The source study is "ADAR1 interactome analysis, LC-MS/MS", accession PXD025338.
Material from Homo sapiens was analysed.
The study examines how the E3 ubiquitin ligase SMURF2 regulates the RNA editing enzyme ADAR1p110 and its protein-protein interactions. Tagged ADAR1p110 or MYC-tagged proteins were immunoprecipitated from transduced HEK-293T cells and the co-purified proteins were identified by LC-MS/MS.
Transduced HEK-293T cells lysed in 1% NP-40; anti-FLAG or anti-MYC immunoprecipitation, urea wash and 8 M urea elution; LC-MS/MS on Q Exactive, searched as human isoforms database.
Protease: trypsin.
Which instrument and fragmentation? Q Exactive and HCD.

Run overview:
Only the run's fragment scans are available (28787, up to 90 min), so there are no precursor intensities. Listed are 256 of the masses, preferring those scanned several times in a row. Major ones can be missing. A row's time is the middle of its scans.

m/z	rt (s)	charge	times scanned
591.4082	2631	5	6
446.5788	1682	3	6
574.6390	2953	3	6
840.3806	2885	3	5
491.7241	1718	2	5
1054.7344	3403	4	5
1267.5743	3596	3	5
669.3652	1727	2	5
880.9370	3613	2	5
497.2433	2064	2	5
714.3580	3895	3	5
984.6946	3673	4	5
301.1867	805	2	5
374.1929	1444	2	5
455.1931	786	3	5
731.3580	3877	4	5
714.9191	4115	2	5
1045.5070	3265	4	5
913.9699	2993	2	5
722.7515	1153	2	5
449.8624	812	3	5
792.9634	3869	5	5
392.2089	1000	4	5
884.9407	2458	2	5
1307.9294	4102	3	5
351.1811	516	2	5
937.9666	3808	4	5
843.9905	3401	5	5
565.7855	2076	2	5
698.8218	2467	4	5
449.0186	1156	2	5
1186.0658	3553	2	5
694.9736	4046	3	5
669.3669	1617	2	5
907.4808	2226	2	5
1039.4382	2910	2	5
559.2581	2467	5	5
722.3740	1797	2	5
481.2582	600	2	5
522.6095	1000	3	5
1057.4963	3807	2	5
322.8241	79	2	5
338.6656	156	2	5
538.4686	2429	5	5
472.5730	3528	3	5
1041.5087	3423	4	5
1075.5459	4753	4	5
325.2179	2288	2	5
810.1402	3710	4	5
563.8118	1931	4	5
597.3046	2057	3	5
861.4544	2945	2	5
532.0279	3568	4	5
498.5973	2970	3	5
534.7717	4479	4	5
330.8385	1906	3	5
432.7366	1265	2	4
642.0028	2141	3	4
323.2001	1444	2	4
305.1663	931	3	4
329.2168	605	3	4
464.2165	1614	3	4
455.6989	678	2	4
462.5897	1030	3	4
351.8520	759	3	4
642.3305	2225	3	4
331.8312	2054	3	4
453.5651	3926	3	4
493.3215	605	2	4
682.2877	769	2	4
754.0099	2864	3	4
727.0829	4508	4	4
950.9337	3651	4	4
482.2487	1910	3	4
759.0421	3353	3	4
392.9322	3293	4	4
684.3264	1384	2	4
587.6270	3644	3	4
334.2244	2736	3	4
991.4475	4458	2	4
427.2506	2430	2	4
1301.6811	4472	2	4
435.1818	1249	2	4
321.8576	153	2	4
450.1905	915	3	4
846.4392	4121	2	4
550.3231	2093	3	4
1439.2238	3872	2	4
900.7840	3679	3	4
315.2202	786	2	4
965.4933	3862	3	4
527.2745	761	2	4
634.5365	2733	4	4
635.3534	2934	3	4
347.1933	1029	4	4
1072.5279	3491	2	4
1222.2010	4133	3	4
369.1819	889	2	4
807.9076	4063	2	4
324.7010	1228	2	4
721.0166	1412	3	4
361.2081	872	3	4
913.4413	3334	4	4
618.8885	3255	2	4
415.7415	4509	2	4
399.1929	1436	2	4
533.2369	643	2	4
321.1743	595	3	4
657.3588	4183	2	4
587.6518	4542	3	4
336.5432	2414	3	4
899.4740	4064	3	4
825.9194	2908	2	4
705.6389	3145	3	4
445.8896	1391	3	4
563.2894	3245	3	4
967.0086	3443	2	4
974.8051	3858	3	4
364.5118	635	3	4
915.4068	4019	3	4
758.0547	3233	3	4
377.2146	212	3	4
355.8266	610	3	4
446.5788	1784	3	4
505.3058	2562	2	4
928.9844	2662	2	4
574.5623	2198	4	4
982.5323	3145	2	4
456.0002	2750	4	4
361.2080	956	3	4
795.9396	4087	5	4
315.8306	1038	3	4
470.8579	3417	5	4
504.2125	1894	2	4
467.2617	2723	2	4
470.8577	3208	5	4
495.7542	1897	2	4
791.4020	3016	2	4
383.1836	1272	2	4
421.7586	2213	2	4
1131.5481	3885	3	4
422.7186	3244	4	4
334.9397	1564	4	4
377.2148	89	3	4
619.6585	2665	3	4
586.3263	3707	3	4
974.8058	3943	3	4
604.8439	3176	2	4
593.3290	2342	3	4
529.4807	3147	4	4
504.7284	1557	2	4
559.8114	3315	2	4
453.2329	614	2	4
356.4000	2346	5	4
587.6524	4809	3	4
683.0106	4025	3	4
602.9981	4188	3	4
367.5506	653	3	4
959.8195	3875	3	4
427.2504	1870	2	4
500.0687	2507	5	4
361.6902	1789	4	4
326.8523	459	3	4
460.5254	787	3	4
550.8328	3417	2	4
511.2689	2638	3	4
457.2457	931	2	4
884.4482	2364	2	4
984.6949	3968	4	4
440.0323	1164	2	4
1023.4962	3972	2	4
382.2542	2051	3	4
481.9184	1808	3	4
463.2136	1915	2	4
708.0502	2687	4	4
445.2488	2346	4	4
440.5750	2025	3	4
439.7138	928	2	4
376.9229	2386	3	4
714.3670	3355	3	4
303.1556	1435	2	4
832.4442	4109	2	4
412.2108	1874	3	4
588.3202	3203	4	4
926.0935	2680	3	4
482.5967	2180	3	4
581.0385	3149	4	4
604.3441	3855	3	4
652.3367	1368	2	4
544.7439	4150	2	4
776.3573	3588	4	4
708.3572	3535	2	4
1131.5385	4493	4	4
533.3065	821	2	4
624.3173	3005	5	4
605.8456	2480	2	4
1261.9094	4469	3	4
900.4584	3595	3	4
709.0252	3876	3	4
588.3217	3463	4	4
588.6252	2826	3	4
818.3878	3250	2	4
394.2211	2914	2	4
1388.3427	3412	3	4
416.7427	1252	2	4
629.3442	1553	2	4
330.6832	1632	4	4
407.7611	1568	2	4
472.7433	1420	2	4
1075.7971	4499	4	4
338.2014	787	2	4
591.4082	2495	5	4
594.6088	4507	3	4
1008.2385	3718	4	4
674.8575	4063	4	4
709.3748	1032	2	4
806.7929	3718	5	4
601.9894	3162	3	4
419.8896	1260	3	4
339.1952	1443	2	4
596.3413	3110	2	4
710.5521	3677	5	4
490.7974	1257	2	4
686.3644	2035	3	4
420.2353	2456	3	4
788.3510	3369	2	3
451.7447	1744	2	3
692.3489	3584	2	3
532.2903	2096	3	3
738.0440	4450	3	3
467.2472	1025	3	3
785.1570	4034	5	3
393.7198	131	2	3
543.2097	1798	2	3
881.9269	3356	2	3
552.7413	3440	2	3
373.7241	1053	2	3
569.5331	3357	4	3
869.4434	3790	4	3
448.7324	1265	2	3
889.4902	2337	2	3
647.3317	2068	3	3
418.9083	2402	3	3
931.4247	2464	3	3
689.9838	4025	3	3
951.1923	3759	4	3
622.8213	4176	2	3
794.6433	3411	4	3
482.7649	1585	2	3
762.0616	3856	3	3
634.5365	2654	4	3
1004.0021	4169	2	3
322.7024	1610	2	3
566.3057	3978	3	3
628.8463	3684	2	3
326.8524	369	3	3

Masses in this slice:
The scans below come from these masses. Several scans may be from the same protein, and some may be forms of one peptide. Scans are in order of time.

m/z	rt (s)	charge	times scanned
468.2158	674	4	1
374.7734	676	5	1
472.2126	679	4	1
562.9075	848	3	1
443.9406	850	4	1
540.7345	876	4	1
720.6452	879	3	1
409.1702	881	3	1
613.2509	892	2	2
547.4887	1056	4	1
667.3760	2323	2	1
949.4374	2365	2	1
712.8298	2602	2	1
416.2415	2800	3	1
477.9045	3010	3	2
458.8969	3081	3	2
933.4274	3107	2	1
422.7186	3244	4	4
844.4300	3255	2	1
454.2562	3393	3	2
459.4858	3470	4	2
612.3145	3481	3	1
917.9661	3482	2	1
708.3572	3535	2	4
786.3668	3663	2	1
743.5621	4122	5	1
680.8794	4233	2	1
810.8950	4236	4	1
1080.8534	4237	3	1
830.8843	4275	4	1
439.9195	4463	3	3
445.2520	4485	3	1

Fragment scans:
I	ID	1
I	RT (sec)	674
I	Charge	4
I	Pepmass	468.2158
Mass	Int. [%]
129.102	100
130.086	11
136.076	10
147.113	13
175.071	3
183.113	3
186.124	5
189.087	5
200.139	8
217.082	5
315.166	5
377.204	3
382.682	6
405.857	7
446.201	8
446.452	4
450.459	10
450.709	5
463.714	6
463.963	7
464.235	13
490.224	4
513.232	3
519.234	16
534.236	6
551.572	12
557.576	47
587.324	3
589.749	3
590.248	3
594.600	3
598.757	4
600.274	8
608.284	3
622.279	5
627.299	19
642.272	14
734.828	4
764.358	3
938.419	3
Candidate sequences:
- AKDSGKSEESSHYSTEK (0.99)
Protein: Double-stranded RNA-specific adenosine deaminase (ADAR, P55265)
Fragment ions: y1-H2O 129.10, y15 3+ 557.58, y5 627.30, y14 3+ 519.23, y11 2+ 642.27, y1 147.11, y4 464.24, y1-NH3 130.09, imm(Y) 136.08, y16 4+ 450.46, y16 3+ 600.27, b2 200.14, parent-NH3 4+ 463.96, y6 2+ 382.68, parent-H2O 4+ 463.71, y9 2+ 534.24, internal GK 186.12, y16 4+ 13C 450.71, b12 2+ 622.28, internal SE 217.08, b3 315.17, internal ST 189.09, y10 2+ 598.76, y13 3+ 490.22, y13 2+ 734.83, y3 377.20, y6 764.36, b2-NH3 183.11, y8 938.42, internal SS 175.07, y10-NH3 2+ 590.25, y10-H2O 2+ 589.75

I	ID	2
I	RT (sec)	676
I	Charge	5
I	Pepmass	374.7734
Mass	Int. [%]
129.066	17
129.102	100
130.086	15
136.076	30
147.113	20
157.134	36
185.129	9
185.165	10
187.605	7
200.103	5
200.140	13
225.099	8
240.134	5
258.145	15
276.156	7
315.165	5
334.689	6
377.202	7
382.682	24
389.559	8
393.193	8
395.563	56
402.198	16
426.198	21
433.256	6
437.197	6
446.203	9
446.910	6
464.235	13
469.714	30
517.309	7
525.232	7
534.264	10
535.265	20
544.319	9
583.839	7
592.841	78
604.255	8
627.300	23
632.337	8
Same neutral mass as scan 1, at another charge and at about the same time. Shared peaks include scan 1's b2, b3, y1, y3, y4, y5 and y6 2+.
Candidate sequences:
- AKDSGKSEESSHYSTEK (0.99)
Protein: Double-stranded RNA-specific adenosine deaminase (ADAR, P55265)
Fragment ions: y1-H2O 129.10, imm(Y) 136.08, y8 2+ 469.71, y6 2+ 382.68, y5 627.30, y7 2+ 426.20, y1 147.11, b4 402.20, y2-H2O 258.15, y1-NH3 130.09, y4 464.24, b2 200.14, b8-H2O 2+ 393.19, y9-H2O 2+ 525.23, y2 276.16, y3 377.20, b3 315.17

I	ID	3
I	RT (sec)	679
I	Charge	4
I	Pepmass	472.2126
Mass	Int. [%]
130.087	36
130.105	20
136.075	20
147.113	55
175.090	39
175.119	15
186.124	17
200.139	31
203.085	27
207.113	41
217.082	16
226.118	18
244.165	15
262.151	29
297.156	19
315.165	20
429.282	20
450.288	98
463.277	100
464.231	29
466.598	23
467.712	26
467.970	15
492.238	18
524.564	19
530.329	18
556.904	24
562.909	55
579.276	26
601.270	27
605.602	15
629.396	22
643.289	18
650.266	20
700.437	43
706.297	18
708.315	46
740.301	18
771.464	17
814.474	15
Candidate sequences: no confident match

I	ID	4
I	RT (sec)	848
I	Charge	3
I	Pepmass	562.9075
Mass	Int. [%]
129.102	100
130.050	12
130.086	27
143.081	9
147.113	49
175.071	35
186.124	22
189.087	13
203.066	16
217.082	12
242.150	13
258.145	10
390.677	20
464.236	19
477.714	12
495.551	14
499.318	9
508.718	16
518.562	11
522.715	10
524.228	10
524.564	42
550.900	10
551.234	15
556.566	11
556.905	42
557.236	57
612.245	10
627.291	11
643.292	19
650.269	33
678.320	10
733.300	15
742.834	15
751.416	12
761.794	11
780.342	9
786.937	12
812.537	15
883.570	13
Candidate sequences:
- DSGKSEESSH[Oxidation]YSTEK (0.50)
Protein: Double-stranded RNA-specific adenosine deaminase (ADAR, P55265), if the peptide is right
Fragment ions: y1-H2O 129.10, parent-NH3 3+ 557.24, y1 147.11, y14 3+ 524.56, parent-H2O 3+ 556.91, a2 175.07, y11 2+ 650.27, y1-NH3 130.09, internal GK 186.12, y6 2+ 390.68, y4 464.24, b2 203.07, y13 2+ 742.83, b7 733.30, y13 3+ 495.55, internal ST 189.09, y8 2+ 477.71, internal SE 217.08, y5 627.29, b14-H2O 2+ 761.79, b11 2+ 612.25, y2-H2O 258.15, y6 780.34

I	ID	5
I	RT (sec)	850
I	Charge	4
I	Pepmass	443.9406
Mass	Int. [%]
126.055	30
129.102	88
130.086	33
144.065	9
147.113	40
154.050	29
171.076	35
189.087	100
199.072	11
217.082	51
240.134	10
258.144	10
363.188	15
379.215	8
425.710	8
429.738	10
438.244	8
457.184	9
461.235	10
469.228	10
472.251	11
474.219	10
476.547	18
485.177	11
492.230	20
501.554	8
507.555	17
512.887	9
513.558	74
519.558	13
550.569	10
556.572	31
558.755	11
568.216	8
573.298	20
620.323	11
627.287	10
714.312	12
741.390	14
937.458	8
Candidate sequences:
- SEESSH[Oxidation]YSTEKESEK (0.60)
Protein: Double-stranded RNA-specific adenosine deaminase (ADAR, P55265), if the peptide is right
Fragment ions: a2 189.09, y1-H2O 129.10, b2 217.08, y1 147.11, y1-NH3 130.09, y4 492.23, y12 3+ 476.55, y3 363.19, y13 3+ 519.56, y12 2+ 714.31, y5 620.32, b2-H2O 199.07, y8 2+ 469.23, y4-H2O 474.22, y10 2+ 627.29, y2-H2O 258.14, y8 937.46, b10-H2O 2+ 568.22, y7 2+ 425.71

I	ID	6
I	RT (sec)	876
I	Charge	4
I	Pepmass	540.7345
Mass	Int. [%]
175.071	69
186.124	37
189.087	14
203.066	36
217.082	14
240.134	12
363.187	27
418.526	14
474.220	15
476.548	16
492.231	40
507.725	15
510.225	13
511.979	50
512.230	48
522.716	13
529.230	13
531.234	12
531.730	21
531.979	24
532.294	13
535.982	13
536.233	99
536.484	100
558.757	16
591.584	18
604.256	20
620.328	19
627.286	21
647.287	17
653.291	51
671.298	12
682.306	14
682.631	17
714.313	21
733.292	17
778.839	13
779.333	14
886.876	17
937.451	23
Candidate sequences: not identified

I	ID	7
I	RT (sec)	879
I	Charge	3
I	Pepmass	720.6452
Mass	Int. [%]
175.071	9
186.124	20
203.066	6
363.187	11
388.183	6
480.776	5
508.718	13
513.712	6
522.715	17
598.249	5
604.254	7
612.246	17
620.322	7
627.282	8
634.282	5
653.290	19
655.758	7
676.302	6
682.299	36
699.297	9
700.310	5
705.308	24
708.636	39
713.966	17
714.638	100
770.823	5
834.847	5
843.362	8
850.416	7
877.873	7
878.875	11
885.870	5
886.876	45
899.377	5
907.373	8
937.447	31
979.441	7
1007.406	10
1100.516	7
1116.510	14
Candidate sequences:
- DSGKSEESSH[Oxidation]YSTEKESEK (0.50)
Protein: Double-stranded RNA-specific adenosine deaminase (ADAR, P55265), if the peptide is right
Fragment ions: parent-H2O 3+ 714.64, y15 2+ 886.88, y18 3+ 682.30, y8 937.45, y12-H2O 2+ 705.31, internal GK 186.12, y17 3+ 653.29, b11 2+ 612.25, y3 363.19, b18 2+ 1007.41, a2 175.07, y10 2+ 627.28, b9 907.37, y14 2+ 843.36, y7 850.42, y9 1100.52, b12 2+ 655.76, y17 2+ 979.44, b6 604.25, y15-H2O 2+ 877.87, y5 620.32, b2 203.07, b4 388.18, b15 2+ 834.85, b16 2+ 899.38, y16 3+ 634.28

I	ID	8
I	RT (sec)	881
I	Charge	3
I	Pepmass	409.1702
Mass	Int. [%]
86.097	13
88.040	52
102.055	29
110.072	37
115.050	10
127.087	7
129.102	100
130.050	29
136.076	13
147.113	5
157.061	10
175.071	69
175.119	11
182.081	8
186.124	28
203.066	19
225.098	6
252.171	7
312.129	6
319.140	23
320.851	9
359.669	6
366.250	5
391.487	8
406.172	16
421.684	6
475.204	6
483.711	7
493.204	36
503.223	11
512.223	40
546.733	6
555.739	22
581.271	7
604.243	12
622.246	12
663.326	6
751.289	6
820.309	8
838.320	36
Candidate sequences:
- DSGKSEESSHY (0.99)
Protein: Double-stranded RNA-specific adenosine deaminase (ADAR, P55265)
Fragment ions: a2 175.07, a1 88.04, y9 2+ 512.22, imm(H) 110.07, y4 493.20, y7 838.32, imm(E) 102.06, internal GK 186.12, y2 319.14, y10 2+ 555.74, b2 203.07, y3 406.17, imm(Y) 136.08, y5 622.25, y7-H2O 820.31, y1 182.08, y8 2+ 483.71, y10-H2O 2+ 546.73, internal SH 225.10, internal SSH 312.13, y6 751.29

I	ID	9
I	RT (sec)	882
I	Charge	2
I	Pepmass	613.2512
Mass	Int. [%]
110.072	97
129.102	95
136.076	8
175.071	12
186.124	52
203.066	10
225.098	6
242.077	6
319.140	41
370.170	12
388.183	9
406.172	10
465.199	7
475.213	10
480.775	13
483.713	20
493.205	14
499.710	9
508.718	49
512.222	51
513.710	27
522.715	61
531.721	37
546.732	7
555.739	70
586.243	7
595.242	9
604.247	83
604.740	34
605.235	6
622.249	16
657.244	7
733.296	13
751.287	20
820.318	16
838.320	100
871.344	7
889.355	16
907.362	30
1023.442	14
The same neutral mass as scan 8, in a different charge state and at about the same time. Shared peaks include scan 8's y3, y4, y5, y6, y7, y8 2+, y9 2+ and y10 2+.
Candidate sequences:
- DSGKSEESSHY (0.99)
Protein: Double-stranded RNA-specific adenosine deaminase (ADAR, P55265)
Fragment ions: y7 838.32, imm(H) 110.07, y10 2+ 555.74, b10 2+ 522.72, internal GK 186.12, y9 2+ 512.22, y2 319.14, parent-NH3 2+ 604.74, b9 907.36, b10-H2O 2+ 513.71, y8 2+ 483.71, y6 751.29, y5 622.25, b9-H2O 889.36, y4 493.21, y9 1023.44, b7 733.30, a2 175.07, b4-H2O 370.17, b2 203.07, y3 406.17, b5 475.21, b4 388.18, imm(Y) 136.08, y10-H2O 2+ 546.73, b6-H2O 586.24, internal SH 225.10, b3-H2O 242.08

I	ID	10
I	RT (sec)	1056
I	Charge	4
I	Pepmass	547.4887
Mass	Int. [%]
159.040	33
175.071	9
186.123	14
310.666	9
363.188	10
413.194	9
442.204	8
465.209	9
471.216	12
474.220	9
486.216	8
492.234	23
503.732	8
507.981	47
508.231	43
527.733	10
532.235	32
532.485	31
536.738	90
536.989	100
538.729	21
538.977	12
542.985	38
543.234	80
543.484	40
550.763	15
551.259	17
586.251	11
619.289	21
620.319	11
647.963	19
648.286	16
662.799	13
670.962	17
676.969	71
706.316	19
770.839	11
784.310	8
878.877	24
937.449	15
Candidate sequences:
- [Carbamyl]-DSGKSEESSHYSTEKESEK (0.45)
- DSGK[Carbamyl]SEESSHYSTEKESEK (0.35)
The peaks do not settle the modification site.
Protein: Double-stranded RNA-specific adenosine deaminase (ADAR, P55265)
Fragment ions for the leading candidate: parent-NH3 4+ 543.23, y18 3+ 676.97, y18 4+ 507.98, y18 4+ 13C 508.23, parent-NH3 4+ 13C 543.48, parent-H2O 4+ 542.99, b1 159.04, y15 2+ 878.88, y4 492.23, y10 2+ 619.29, y12 2+ 706.32, y17 3+ 647.96, y8 937.45, y9 2+ 550.76, internal GK 186.12, y11 2+ 662.80, y12 3+ 471.22, y5 620.32, y13 2+ 770.84, y15 3+ 586.25, y3 363.19, y5 2+ 310.67, internal SS 175.07, y10 3+ 413.19, y4-H2O 474.22, y11 3+ 442.20, b14 2+ 784.31

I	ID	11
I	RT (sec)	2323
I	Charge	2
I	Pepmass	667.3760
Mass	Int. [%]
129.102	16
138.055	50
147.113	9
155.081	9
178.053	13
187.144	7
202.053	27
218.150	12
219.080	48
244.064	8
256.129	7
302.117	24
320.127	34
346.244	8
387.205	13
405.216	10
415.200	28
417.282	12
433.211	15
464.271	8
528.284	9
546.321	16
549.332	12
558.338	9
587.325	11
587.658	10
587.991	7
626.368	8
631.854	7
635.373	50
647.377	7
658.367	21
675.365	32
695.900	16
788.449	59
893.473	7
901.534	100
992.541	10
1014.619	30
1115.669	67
Candidate sequences:
- AM[Oxidation]TILLEEAKAK (0.99)
Protein: Double-stranded RNA-specific adenosine deaminase (ADAR, P55265)
Fragment ions: y8 901.53, y10 1115.67, y7 788.45, parent-CH4SO 2+ 635.37, b2 219.08, b3 320.13, y6 675.37, y9 1014.62, b4-H2O 415.20, b3-H2O 302.12, parent-H2O 2+ 658.37, y1-H2O 129.10, y5 546.32, b4 433.21, y2 218.15, y10-H2O 2+ 549.33, y4 417.28, a4 405.22, y1 147.11, y10 2+ 558.34, b2-CH4SO 155.08, b5-H2O 528.28, y3 346.24, b3-CH4SO 256.13, y11 2+ 631.85

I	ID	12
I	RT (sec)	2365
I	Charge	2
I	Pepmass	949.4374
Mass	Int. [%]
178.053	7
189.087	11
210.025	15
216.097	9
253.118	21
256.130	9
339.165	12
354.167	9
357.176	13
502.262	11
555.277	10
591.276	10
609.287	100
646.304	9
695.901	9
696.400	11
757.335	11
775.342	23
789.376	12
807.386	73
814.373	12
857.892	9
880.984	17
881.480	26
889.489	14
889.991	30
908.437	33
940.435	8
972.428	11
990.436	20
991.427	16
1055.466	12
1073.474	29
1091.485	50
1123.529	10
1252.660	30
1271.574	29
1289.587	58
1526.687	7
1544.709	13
Candidate sequences:
- ESEKTAESQTPTPSATSF (0.90)
Protein: Double-stranded RNA-specific adenosine deaminase (ADAR, P55265)
Fragment ions: y6 609.29, y8 807.39, b12 1289.59, b10 1091.49, y9 908.44, b12-H2O 1271.57, b10-H2O 1073.47, b7 775.34, y2 253.12, b9 990.44, b15 1544.71, internal TPSA 357.18, b16-H2O 2+ 814.37, y8-H2O 789.38, b9-H2O 972.43, b7-H2O 757.34, a2 189.09, internal PTPSAT 555.28, y6-H2O 591.28, y11 1123.53, b17-H2O 2+ 857.89, y3 354.17, internal PSA 256.13, b6 646.30, internal SQ 216.10, parent-H2O 2+ 940.44, b15-H2O 1526.69

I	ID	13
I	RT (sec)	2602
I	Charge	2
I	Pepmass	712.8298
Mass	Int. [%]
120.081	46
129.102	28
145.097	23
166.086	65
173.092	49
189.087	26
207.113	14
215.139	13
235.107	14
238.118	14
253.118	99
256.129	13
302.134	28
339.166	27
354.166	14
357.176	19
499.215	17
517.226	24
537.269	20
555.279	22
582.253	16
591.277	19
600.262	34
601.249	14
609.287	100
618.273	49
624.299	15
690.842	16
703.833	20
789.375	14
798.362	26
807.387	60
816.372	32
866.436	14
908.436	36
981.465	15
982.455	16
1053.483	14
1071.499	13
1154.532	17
Relative to scan 12, the neutral mass is about 473.22 Da lighter. Shared peaks include that scan's y2, y3, y6, y8 and y9. Shifted by that mass: that scan's b6 to 173.09 (b2 here), b7 to 302.13 (b3 here), b9 to 517.23 (b5 here), b10 to 618.27 (b6 here), b12 to 816.37 (b8 here).
Candidate sequences:
- TAESQTPTPSATSF (0.99)
Protein: Double-stranded RNA-specific adenosine deaminase (ADAR, P55265)
Fragment ions: y6 609.29, y2 253.12, y1 166.09, y8 807.39, b6 618.27, b2 173.09, imm(F) 120.08, y9 908.44, b6-H2O 600.26, b8 816.37, b3 302.13, internal TS 189.09, b8-H2O 798.36, b5 517.23, a2 145.10, internal PTPSAT 555.28, internal TPSA 357.18, y6-H2O 591.28, b5-H2O 499.22, b12-H2O 1154.53, b10-H2O 982.46, b6-NH3 601.25, y8-H2O 789.38, internal PSA-H2O 238.12, b11-H2O 1053.48, y3 354.17, y2-H2O 235.11, internal PSA 256.13, b11 1071.50

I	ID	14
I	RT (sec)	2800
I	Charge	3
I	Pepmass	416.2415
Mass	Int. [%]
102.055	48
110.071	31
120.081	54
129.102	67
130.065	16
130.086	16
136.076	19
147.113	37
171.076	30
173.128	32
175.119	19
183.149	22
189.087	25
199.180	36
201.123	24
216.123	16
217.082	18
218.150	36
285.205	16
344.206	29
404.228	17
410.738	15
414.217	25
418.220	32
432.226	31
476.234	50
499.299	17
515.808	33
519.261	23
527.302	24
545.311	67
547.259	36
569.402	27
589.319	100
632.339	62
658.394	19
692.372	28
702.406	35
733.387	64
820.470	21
Candidate sequences:
- KAMTILLEEAK (0.99)
Protein: Double-stranded RNA-specific adenosine deaminase (ADAR, P55265)
Fragment ions: y5 589.32, y1-H2O 129.10, b5 545.31, y4 476.23, imm(E) 102.06, y1 147.11, y2 218.15, y6 702.41, b4 432.23, b4-H2O 414.22, b5-H2O 527.30, y2-NH3 201.12, b6 658.39, y1-NH3 130.09

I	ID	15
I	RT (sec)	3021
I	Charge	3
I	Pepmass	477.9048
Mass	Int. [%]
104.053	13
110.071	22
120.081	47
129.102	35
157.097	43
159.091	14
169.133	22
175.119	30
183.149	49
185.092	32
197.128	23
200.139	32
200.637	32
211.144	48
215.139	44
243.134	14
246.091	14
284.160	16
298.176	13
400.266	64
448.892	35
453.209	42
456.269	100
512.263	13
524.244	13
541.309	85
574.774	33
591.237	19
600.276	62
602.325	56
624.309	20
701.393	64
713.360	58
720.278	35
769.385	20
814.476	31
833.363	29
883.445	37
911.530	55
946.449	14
Candidate sequences:
- SPVTTLLEC[Carbamidomethyl]M[Oxidation]HK (0.99)
Protein: Double-stranded RNA-specific adenosine deaminase (ADAR, P55265)
Fragment ions: a2 157.10, y5 720.28, y11 3+ 448.89, y1-H2O 129.10, y9 2+ 574.77, b2 185.09, y6 833.36, imm(H) 110.07, y10 2+ 624.31, y4 591.24, b3 284.16, y7 946.45, internal PVT 298.18, imm(M) 104.05

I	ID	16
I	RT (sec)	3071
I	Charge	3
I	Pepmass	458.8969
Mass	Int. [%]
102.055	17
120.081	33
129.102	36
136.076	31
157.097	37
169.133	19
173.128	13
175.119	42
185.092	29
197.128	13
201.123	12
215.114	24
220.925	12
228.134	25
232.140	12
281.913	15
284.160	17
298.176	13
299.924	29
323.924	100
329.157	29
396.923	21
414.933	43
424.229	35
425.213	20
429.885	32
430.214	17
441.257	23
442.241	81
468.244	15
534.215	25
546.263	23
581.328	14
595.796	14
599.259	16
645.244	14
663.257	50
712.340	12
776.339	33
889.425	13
Compared with scan 15, this peptide measures about 57.02 Da lighter. The peaks in common include scan 15's b2 and b3. Moved by the same mass, divided by the ion's charge: scan 15's y4 to 534.22, y5 to 663.26, y6 to 776.34, y7 to 889.43, y9 2+ to 546.26.
Candidate sequences:
- SPVTTLLECM[Oxidation]HK (0.95)
Protein: Double-stranded RNA-specific adenosine deaminase (ADAR, P55265)
Fragment ions: y5 663.26, a2 157.10, y1-H2O 129.10, y6 776.34, y11 3+ 429.89, b2 185.09, y4 534.22, y9 2+ 546.26, imm(E) 102.06, b3 284.16, y5-CH4SO 599.26, b5-H2O 468.24, y5-H2O 645.24, y10 2+ 595.80, b6-H2O 581.33, internal PVT 298.18, y7 889.43, y6-CH4SO 712.34

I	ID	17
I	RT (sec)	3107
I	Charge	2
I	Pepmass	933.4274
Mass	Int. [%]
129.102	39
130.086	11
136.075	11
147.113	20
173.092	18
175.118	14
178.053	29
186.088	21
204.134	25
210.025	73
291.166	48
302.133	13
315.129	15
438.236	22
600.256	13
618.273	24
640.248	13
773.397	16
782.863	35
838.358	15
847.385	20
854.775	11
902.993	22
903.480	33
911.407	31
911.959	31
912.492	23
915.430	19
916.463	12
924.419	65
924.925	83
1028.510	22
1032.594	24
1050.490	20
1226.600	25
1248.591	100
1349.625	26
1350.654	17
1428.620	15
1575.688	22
Candidate sequences: no confident match

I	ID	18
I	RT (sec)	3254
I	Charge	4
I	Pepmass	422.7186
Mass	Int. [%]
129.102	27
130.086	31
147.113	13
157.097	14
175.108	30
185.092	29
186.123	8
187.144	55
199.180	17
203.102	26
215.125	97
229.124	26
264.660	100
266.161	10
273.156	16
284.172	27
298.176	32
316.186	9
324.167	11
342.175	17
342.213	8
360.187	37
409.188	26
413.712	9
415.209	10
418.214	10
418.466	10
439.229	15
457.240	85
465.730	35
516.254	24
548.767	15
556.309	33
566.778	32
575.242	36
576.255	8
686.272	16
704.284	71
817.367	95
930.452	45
Candidate sequences:
- SGKSPVTTLLEC[Carbamidomethyl]MHK (0.99)
Protein: Double-stranded RNA-specific adenosine deaminase (ADAR, P55265)
Fragment ions: y6 817.37, b5 457.24, y5 704.28, y7 930.45, b4 360.19, y4 575.24, y7 2+ 465.73, b6 556.31, internal PVT 298.18, y9 2+ 566.78, y1-NH3 130.09, internal TT-CO 175.11, internal SP 185.09, y2 284.17, y1-H2O 129.10, b5 2+ 229.12, y6 2+ 409.19, internal TT 203.10, y8 2+ 516.25, b4-H2O 342.18, y5-H2O 686.27, b3 273.16, b5-H2O 439.23, internal SP-CO 157.10, y1 147.11, parent-NH3 4+ 418.47, y3 415.21, parent-H2O 4+ 418.21, y2-H2O 266.16, internal TTL 316.19, internal GK 186.12

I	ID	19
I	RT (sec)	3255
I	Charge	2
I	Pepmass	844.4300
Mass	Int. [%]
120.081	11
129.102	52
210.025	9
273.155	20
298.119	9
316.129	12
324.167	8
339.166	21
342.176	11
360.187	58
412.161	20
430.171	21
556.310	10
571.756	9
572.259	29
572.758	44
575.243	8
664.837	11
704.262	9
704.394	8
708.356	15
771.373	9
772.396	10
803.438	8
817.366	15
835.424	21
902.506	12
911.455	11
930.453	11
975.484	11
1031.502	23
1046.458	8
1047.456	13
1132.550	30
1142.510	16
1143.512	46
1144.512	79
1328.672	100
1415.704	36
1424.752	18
Same neutral mass as scan 18, in a different charge state and at about the same time. Shared peaks include scan 18's b3, b4, b6, y4, y6 and y7.
Candidate sequences:
- SGKSPVTTLLEC[Carbamidomethyl]MHK (0.99)
Protein: Double-stranded RNA-specific adenosine deaminase (ADAR, P55265)
Fragment ions: y11 1328.67, b4 360.19, y1-H2O 129.10, y12 1415.70, y9 1132.55, y8 1031.50, parent-H2O 2+ 835.42, b3 273.16, y6 817.37, y12 2+ 708.36, y11 2+ 664.84, y7 930.45, b4-H2O 342.18, y13 2+ 772.40, b6 556.31, b14 2+ 771.37, y4 575.24

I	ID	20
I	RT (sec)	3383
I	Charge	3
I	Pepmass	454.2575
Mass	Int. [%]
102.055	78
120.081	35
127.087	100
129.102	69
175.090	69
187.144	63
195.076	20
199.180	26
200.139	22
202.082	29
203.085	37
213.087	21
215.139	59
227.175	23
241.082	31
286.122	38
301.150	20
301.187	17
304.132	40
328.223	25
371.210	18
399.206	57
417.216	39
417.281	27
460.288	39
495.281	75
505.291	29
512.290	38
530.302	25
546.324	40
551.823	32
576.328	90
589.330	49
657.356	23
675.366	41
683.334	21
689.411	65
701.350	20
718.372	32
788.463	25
Candidate sequences:
- AMTILLEEAK[Carbamyl]AK (0.85)
Protein: Double-stranded RNA-specific adenosine deaminase (ADAR, P55265)
Fragment ions: imm(E) 102.06, a2 175.09, y1-H2O 129.10, b4-H2O 399.21, y5 589.33, b3 304.13, y4 460.29, b4 417.22, b3-H2O 286.12, b5-H2O 512.29, b2 203.09, y6 718.37, internal TIL 328.22, b5 530.30, y2-H2O 200.14, y6-NH3 701.35

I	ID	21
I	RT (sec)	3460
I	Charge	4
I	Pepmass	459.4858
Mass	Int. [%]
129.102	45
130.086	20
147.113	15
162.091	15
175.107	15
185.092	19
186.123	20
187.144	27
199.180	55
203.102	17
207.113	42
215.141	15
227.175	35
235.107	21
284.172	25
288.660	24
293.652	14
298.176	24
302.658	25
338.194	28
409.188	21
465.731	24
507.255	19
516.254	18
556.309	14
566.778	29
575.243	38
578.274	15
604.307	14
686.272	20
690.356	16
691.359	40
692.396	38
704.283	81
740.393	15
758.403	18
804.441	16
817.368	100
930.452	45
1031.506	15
Relative to scan 19, the neutral mass is about 147.07 Da heavier. Recurring here: that scan's y4, y6, y7 and y8. Shifted by that mass: that scan's b4 to 507.26 (b5 here).
Candidate sequences:
- FSGKSPVTTLLEC[Carbamidomethyl]MHK (0.99)
Protein: Double-stranded RNA-specific adenosine deaminase (ADAR, P55265)
Fragment ions: y6 817.37, y5 704.28, internal LL-CO 199.18, y1-H2O 129.10, y7 930.45, a2 207.11, y4 575.24, internal LL 227.18, y9 2+ 566.78, internal TL-CO 187.14, y2 284.17, b6 2+ 302.66, y7 2+ 465.73, internal PVT 298.18, y6 2+ 409.19, b2 235.11, y1-NH3 130.09, internal GK 186.12, y5-H2O 686.27, internal SP 185.09, b5 507.26, y8 2+ 516.25, internal TT 203.10, internal TL 215.14, internal TT-CO 175.11, y8 1031.51, y1 147.11, b6 604.31, b6-H2O 2+ 293.65

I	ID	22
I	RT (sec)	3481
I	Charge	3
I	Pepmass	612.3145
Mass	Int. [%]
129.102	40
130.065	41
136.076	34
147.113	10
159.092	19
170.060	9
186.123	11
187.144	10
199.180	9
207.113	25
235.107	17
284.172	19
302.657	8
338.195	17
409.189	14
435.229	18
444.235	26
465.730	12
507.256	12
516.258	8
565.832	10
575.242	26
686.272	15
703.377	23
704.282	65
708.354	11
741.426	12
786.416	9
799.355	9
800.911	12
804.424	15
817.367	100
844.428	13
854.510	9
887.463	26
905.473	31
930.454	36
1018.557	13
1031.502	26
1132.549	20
Same neutral mass as scan 21, in a different charge state and at about the same time. Recurring here: scan 21's y4, y5, y6, y6 2+, y7, y7 2+, y8 and y8 2+.
Candidate sequences:
- FSGKSPVTTLLEC[Carbamidomethyl]MHK (0.99)
Protein: Double-stranded RNA-specific adenosine deaminase (ADAR, P55265)
Fragment ions: y6 817.37, y5 704.28, y1-H2O 129.10, y7 930.45, b9 905.47, y4 575.24, y8 1031.50, b9-H2O 887.46, b9-H2O 2+ 444.24, a2 207.11, b7 703.38, y9 1132.55, y2 284.17, b2 235.11, b8 804.42, y5-H2O 686.27, y6 2+ 409.19, b10 1018.56, y15 2+ 844.43, b5 507.26, y7 2+ 465.73, y14 2+ 800.91, y12 2+ 708.35, internal GK 186.12, y1 147.11, b8-H2O 786.42, y6-H2O 799.36, b6 2+ 302.66, y8 2+ 516.26

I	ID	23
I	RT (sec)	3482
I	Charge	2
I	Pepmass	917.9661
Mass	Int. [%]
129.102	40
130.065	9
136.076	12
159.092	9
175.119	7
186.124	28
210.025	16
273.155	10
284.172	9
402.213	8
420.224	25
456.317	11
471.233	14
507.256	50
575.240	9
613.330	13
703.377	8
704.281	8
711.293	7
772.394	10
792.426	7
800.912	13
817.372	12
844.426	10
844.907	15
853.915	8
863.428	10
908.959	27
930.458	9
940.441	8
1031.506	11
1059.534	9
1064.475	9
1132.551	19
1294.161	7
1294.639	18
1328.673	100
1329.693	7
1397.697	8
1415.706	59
Same neutral mass as scan 21, at another charge and at about the same time. Shared peaks include that scan's b5, y2, y4, y5, y6, y7 and y8.
Candidate sequences:
- FSGKSPVTTLLEC[Carbamidomethyl]MHK (0.99)
Protein: Double-stranded RNA-specific adenosine deaminase (ADAR, P55265)
Fragment ions: y11 1328.67, y12 1415.71, b5 507.26, y1-H2O 129.10, internal GK 186.12, parent-H2O 2+ 908.96, b4 420.22, y9 1132.55, b15 2+ 844.91, y14 2+ 800.91, y6 817.37, y8 1031.51, y15 2+ 844.43, y13 2+ 772.39, internal SGK 273.16, y4 575.24, y7 930.46, y2 284.17, y12-H2O 1397.70, y5 704.28, b7 703.38, b4-H2O 402.21

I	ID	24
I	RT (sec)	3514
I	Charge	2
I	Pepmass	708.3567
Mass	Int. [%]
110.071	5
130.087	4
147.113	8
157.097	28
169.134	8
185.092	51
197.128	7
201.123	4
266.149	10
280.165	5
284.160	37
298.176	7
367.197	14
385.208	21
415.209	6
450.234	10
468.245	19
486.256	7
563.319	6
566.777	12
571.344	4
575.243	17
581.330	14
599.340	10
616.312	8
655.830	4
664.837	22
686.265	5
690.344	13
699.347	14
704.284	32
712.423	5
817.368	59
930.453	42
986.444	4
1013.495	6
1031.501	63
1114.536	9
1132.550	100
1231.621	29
Against scan 15, the neutral mass is about 15.99 Da lighter. The peaks in common include scan 15's b2 and b3. Shifted by that mass, divided by the ion's charge: that scan's y4 to 575.24, y5 to 704.28, y6 to 817.37, y7 to 930.45, y9 2+ to 566.78.
Candidate sequences:
- SPVTTLLEC[Carbamidomethyl]MHK (0.99)
Protein: Double-stranded RNA-specific adenosine deaminase (ADAR, P55265)
Fragment ions: y8 1031.50, y6 817.37, b2 185.09, y7 930.45, b3 284.16, y5 704.28, y10 1231.62, a2 157.10, y11 2+ 664.84, b4 385.21, b5-H2O 468.25, y4 575.24, b6-H2O 581.33, parent-H2O 2+ 699.35, b4-H2O 367.20, y9 2+ 566.78, b3-H2O 266.15, b6 599.34, b10-H2O 1114.54, y1 147.11, y10 2+ 616.31, internal PV-CO 169.13, internal PVT 298.18, internal PV 197.13, b5 486.26, y8-H2O 1013.50, y3 415.21, internal PVT-H2O 280.17, imm(H) 110.07, b7 712.42, y11-H2O 2+ 655.83, internal VT 201.12, y1-NH3 130.09, a6 571.34

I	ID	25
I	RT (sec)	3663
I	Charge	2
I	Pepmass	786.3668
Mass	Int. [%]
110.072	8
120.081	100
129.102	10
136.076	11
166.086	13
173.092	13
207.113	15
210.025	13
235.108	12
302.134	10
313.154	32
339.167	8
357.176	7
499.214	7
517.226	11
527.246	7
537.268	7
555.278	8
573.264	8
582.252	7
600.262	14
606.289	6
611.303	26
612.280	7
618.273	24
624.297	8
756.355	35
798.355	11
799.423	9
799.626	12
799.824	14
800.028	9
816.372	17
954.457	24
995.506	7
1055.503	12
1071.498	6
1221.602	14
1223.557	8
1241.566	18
Compared with scan 13, this peptide measures about 147.07 Da heavier. Shared peaks include scan 13's b2, b3, b5, b6, b8, b11 and y1. Moved by the same mass: scan 13's y6 to 756.36 (y7 here), y8 to 954.46 (y9 here), y9 to 1055.50 (y10 here).
Candidate sequences:
- TAESQTPTPSATSFF (0.99)
Protein: Double-stranded RNA-specific adenosine deaminase (ADAR, P55265)
Fragment ions: imm(F) 120.08, y7 756.36, y2 313.15, y9 954.46, b6 618.27, b13-H2O 1241.57, b8 816.37, internal SF-CO 207.11, b6-H2O 600.26, y1 166.09, b2 173.09, internal SF 235.11, y10 1055.50, b8-H2O 798.36, b5 517.23, b3 302.13, internal PTPSAT 555.28, b5-H2O 499.21, internal TPSA 357.18, b11 1071.50

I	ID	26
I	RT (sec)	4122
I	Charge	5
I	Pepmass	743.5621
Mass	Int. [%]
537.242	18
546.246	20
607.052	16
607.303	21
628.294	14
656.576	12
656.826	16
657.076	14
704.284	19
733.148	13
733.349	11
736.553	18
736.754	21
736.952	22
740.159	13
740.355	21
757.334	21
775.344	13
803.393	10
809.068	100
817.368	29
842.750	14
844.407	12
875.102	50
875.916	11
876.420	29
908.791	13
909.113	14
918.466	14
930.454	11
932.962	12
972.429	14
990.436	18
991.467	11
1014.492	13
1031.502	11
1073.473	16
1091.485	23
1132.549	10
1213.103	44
Compared with scan 12, this peptide measures about 1815.91 Da heavier. Recurring here: scan 12's b7, b9 and b10.
Candidate sequences:
- ESEKTAESQTPTPSATSFFSGKSPVTTLLEC[Carbamidomethyl]MHK (0.90)
Protein: Double-stranded RNA-specific adenosine deaminase (ADAR, P55265)
Fragment ions: y22 3+ 809.07, y24 3+ 875.10, y22 2+ 1213.10, y6 817.37, b10 1091.49, parent-NH3 5+ 13C 740.36, y10-H2O 2+ 607.30, b7-H2O 757.33, b10 2+ 546.25, y5 704.28, b9 990.44, b10-H2O 2+ 537.24, b10-H2O 1073.47, b9-H2O 972.43, b6-H2O 628.29, y23 3+ 842.75, parent-NH3 5+ 740.16, y25 3+ 908.79, b7 775.34, y7 930.45, y8 1031.50, y9 1132.55

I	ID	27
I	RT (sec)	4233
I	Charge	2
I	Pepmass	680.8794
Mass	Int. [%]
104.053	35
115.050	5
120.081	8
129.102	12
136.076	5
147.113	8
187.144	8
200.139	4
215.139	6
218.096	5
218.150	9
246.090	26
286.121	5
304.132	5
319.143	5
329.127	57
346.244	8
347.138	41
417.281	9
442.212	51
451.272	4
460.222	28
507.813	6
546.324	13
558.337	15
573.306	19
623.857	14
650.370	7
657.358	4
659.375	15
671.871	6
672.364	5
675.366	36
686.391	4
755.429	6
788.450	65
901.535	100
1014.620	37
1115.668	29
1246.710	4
Against scan 11, this peptide measures about 27.01 Da heavier. Recurring here: scan 11's y4, y5, y6, y7, y8, y9, y10 and y10 2+. Moved by the same mass: scan 11's b2 to 246.09, b3 to 347.14, b4 to 460.22.
Candidate sequences:
- [Carbamyl]-AMTILLEEAKAK (0.90)
Protein: Double-stranded RNA-specific adenosine deaminase (ADAR, P55265)
Fragment ions: y8 901.54, y7 788.45, b3-H2O 329.13, b4-H2O 442.21, b3 347.14, y9 1014.62, y6 675.37, imm(M) 104.05, y10 1115.67, b4 460.22, b2 246.09, b5 573.31, y10 2+ 558.34, y11 2+ 623.86, y5 546.32, y1-H2O 129.10, y2 218.15, y4 417.28, y3 346.24, internal TI-CO 187.14, y1 147.11, internal TI 215.14, y9 2+ 507.81, parent-H2O 2+ 671.87, a3 319.14, b1 115.05, a2 218.10, parent-NH3 2+ 672.36, b6 686.39, y11 1246.71, y2-H2O 200.14, y8 2+ 451.27, y6-H2O 657.36

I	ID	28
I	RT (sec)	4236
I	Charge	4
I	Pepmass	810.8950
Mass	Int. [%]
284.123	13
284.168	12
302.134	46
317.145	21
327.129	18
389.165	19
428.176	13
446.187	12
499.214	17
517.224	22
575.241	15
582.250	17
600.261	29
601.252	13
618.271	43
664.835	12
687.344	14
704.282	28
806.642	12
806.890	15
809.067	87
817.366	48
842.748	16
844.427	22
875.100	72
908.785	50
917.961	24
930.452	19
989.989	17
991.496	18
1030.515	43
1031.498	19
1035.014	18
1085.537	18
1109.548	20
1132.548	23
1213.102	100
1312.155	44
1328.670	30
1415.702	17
Relative to scan 26, the neutral mass is about 473.22 Da lighter. The peaks in common include scan 26's y7, y8, y9, y22 2+, y22 3+, y23 3+, y24 3+ and y25 3+. Moved by the same mass: scan 26's b9 to 517.22 (b5 here), b10 to 618.27 (b6 here).
Candidate sequences:
- TAESQTPTPSATSFFSGKSPVTTLLEC[Carbamidomethyl]MHK (0.99)
Protein: Double-stranded RNA-specific adenosine deaminase (ADAR, P55265)
Fragment ions: y22 2+ 1213.10, y22 3+ 809.07, y24 3+ 875.10, y25 3+ 908.79, y6 817.37, b3 302.13, y24 2+ 1312.16, b6 618.27, y11 1328.67, b6-H2O 600.26, y5 704.28, y16 2+ 917.96, y9 1132.55, b5 517.22, y15 2+ 844.43, internal SQT 317.15, b4 389.17, y7 930.45, y8 1031.50, y19 2+ 1085.54, y18 2+ 1035.01, y17 2+ 991.50, b5-H2O 499.21, y12 1415.70, y23 3+ 842.75, y4 575.24, parent-NH3 4+ 13C 806.89, b3-H2O 284.12, y2 284.17, internal ESQT 446.19, y11 2+ 664.84, parent-NH3 4+ 806.64

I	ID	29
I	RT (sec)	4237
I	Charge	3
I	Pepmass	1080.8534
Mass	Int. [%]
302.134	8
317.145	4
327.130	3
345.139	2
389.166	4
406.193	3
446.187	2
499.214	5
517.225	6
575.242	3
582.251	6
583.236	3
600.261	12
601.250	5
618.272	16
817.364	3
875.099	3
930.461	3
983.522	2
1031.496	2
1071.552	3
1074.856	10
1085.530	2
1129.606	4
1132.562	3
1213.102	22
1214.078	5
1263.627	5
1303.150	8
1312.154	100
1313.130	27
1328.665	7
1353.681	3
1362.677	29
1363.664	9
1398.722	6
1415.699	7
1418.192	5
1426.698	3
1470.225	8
The same neutral mass as scan 28, in a different charge state and at about the same time. Shared peaks include scan 28's y7, y8, y9, y11, y12, y19 2+, y22 2+ and y24 2+.
Candidate sequences:
- TAESQTPTPSATSFFSGKSPVTTLLEC[Carbamidomethyl]MHK (0.90)
Protein: Double-stranded RNA-specific adenosine deaminase (ADAR, P55265)
Fragment ions: y24 2+ 1312.15, y25 2+ 1362.68, y22 2+ 1213.10, b6 618.27, b6-H2O 600.26, parent-H2O 3+ 1074.86, y24-H2O 2+ 1303.15, b3 302.13, y27 2+ 1470.23, y11 1328.67, y12 1415.70, b5 517.23, b5-H2O 499.21, b6-NH3 601.25, y26-NH3 2+ 1418.19, y23 2+ 1263.63, b4 389.17, internal SQT 317.15, y9 1132.56, y25-H2O 2+ 1353.68, y26 2+ 1426.70, y6 817.36, internal ESQ-H2O 327.13, y7 930.46, y4 575.24, y19 2+ 1085.53, y8 1031.50, internal ESQT 446.19, internal ESQ 345.14

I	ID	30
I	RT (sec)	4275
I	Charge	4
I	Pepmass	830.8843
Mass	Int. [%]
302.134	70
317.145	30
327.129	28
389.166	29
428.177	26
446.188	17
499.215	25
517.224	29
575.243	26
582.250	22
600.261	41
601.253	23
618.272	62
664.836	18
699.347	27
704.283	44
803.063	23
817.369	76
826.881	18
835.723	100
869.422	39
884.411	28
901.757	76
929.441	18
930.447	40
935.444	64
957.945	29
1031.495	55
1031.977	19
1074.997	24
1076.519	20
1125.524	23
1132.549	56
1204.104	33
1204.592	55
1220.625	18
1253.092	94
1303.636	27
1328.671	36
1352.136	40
Against scan 28, the neutral mass is about 79.96 Da heavier. The peaks in common include that scan's y4, y5, y6, y7, y8, y9, y11 and y11 2+. Shifted by that mass, divided by the ion's charge: that scan's y15 2+ to 884.41, y16 2+ to 957.95, y18 2+ to 1075.00, y19 2+ to 1125.52, y22 2+ to 1253.09.
Candidate sequences:
- TAESQTPTPSATSFFSGKS[Phospho]PVTTLLEC[Carbamidomethyl]MHK (0.95)
Protein: Double-stranded RNA-specific adenosine deaminase (ADAR, P55265)
Fragment ions: y22 3+ 835.72, y22 2+ 1253.09, y6 817.37, y24 3+ 901.76, b3 302.13, y25 3+ 935.44, b6 618.27, y9 1132.55, y8 1031.50, y5 704.28, b6-H2O 600.26, y24 2+ 1352.14, y7 930.45, y11 1328.67, y22-H3PO4 2+ 1204.10, internal SQT 317.15, b4 389.17, y16 2+ 957.95, b5 517.22, y15 2+ 884.41, y12-H3PO4 2+ 699.35, y4 575.24, b5-H2O 499.22, y18 2+ 1075.00, y19 2+ 1125.52, y11 2+ 664.84, internal ESQT 446.19

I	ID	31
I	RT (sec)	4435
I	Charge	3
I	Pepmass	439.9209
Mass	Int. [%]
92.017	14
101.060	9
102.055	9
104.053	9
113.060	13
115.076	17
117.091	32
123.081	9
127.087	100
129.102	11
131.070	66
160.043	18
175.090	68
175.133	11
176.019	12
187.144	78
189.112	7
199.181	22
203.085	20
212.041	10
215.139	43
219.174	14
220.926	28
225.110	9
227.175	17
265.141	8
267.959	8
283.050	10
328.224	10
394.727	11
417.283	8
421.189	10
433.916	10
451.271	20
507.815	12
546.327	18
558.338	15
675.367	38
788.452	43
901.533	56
Relative to scan 11, the neutral mass is about 16.00 Da lighter. Recurring here: that scan's y4, y5, y6, y7, y8 and y10 2+. Shifted by that mass: scan 11's b2 to 203.09.
Candidate sequences:
- AMTILLEEAKAK (0.99)
Protein: Double-stranded RNA-specific adenosine deaminase (ADAR, P55265)
Fragment ions: a2 175.09, y8 901.53, y7 788.45, y6 675.37, b2 203.09, y8 2+ 451.27, y5 546.33, y10 2+ 558.34, y9 2+ 507.82, y7 2+ 394.73, y1-H2O 129.10, internal TIL 328.22, parent-H2O 3+ 433.92, imm(E) 102.06, imm(M) 104.05, y4 417.28

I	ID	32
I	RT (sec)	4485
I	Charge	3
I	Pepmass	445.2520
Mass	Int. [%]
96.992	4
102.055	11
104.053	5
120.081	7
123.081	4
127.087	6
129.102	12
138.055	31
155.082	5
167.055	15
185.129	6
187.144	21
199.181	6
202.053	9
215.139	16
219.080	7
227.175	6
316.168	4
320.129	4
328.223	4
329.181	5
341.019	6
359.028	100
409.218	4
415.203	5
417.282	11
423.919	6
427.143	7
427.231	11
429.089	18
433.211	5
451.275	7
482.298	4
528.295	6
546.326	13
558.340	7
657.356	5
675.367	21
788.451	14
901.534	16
The same neutral mass as scan 11, in a different charge state, but 36 min later. Recurring here: that scan's b3, b4, y4, y5, y6, y7, y8 and y10 2+.
Candidate sequences:
- AM[Oxidation]TILLEEAKAK (0.99)
Protein: Double-stranded RNA-specific adenosine deaminase (ADAR, P55265)
Fragment ions: y6 675.37, y8 901.53, y7 788.45, y5 546.33, y1-H2O 129.10, y4 417.28, imm(E) 102.06, y8 2+ 451.28, y10 2+ 558.34, b2 219.08, parent-CH4SO 3+ 423.92, imm(M) 104.05, y6-H2O 2+ 329.18, b4 433.21, y6-H2O 657.36, b4-H2O 415.20, b2-CH4SO 155.08, internal TIL 328.22, b3 320.13, b5-CH4SO 482.30

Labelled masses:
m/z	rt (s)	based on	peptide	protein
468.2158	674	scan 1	AKDSGKSEESSHYSTEK	ADAR
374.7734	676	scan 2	AKDSGKSEESSHYSTEK	ADAR
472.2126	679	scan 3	not assigned	-
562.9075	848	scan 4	DSGKSEESSH[Oxidation]YSTEK (only a guess)	ADAR, if the peptide is right
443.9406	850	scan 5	SEESSH[Oxidation]YSTEKESEK (uncertain)	ADAR, if the peptide is right
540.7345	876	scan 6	not assigned	-
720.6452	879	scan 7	DSGKSEESSH[Oxidation]YSTEKESEK (only a guess)	ADAR, if the peptide is right
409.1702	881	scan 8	DSGKSEESSHY	ADAR
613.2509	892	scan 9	DSGKSEESSHY	ADAR
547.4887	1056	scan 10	[Carbamyl]-DSGKSEESSHYSTEKESEK (site uncertain)	ADAR
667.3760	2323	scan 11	AM[Oxidation]TILLEEAKAK	ADAR
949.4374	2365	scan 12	ESEKTAESQTPTPSATSF	ADAR
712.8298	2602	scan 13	TAESQTPTPSATSF	ADAR
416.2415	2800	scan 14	KAMTILLEEAK	ADAR
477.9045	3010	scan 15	SPVTTLLEC[Carbamidomethyl]M[Oxidation]HK	ADAR
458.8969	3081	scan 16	SPVTTLLECM[Oxidation]HK	ADAR
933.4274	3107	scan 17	not assigned	-
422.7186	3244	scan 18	SGKSPVTTLLEC[Carbamidomethyl]MHK	ADAR
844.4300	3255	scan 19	SGKSPVTTLLEC[Carbamidomethyl]MHK	ADAR
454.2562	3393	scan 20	AMTILLEEAK[Carbamyl]AK	ADAR
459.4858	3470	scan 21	FSGKSPVTTLLEC[Carbamidomethyl]MHK	ADAR
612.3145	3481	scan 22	FSGKSPVTTLLEC[Carbamidomethyl]MHK	ADAR
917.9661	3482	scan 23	FSGKSPVTTLLEC[Carbamidomethyl]MHK	ADAR
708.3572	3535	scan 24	SPVTTLLEC[Carbamidomethyl]MHK	ADAR
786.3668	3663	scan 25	TAESQTPTPSATSFF	ADAR
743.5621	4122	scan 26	ESEKTAESQTPTPSATSFFSGKSPVTTLLEC[Carbamidomethyl]MHK	ADAR
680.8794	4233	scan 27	[Carbamyl]-AMTILLEEAKAK	ADAR
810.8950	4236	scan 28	TAESQTPTPSATSFFSGKSPVTTLLEC[Carbamidomethyl]MHK	ADAR
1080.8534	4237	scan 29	TAESQTPTPSATSFFSGKSPVTTLLEC[Carbamidomethyl]MHK	ADAR
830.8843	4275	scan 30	TAESQTPTPSATSFFSGKS[Phospho]PVTTLLEC[Carbamidomethyl]MHK	ADAR
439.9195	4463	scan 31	AMTILLEEAKAK	ADAR
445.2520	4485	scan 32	AM[Oxidation]TILLEEAKAK	ADAR

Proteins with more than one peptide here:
- Scans 1, 2, 8, 9, 10, 11, 12, 13, 14, 15, 16, 18, 19, 20, 21, 22, 23, 24, 25, 26, 27, 28, 29, 30, 31 and 32: 13 peptides of Double-stranded RNA-specific adenosine deaminase (ADAR, P55265). These scans cover residues 564-625 of its 1226 residues. Scans 4, 5 and 7 may belong here too.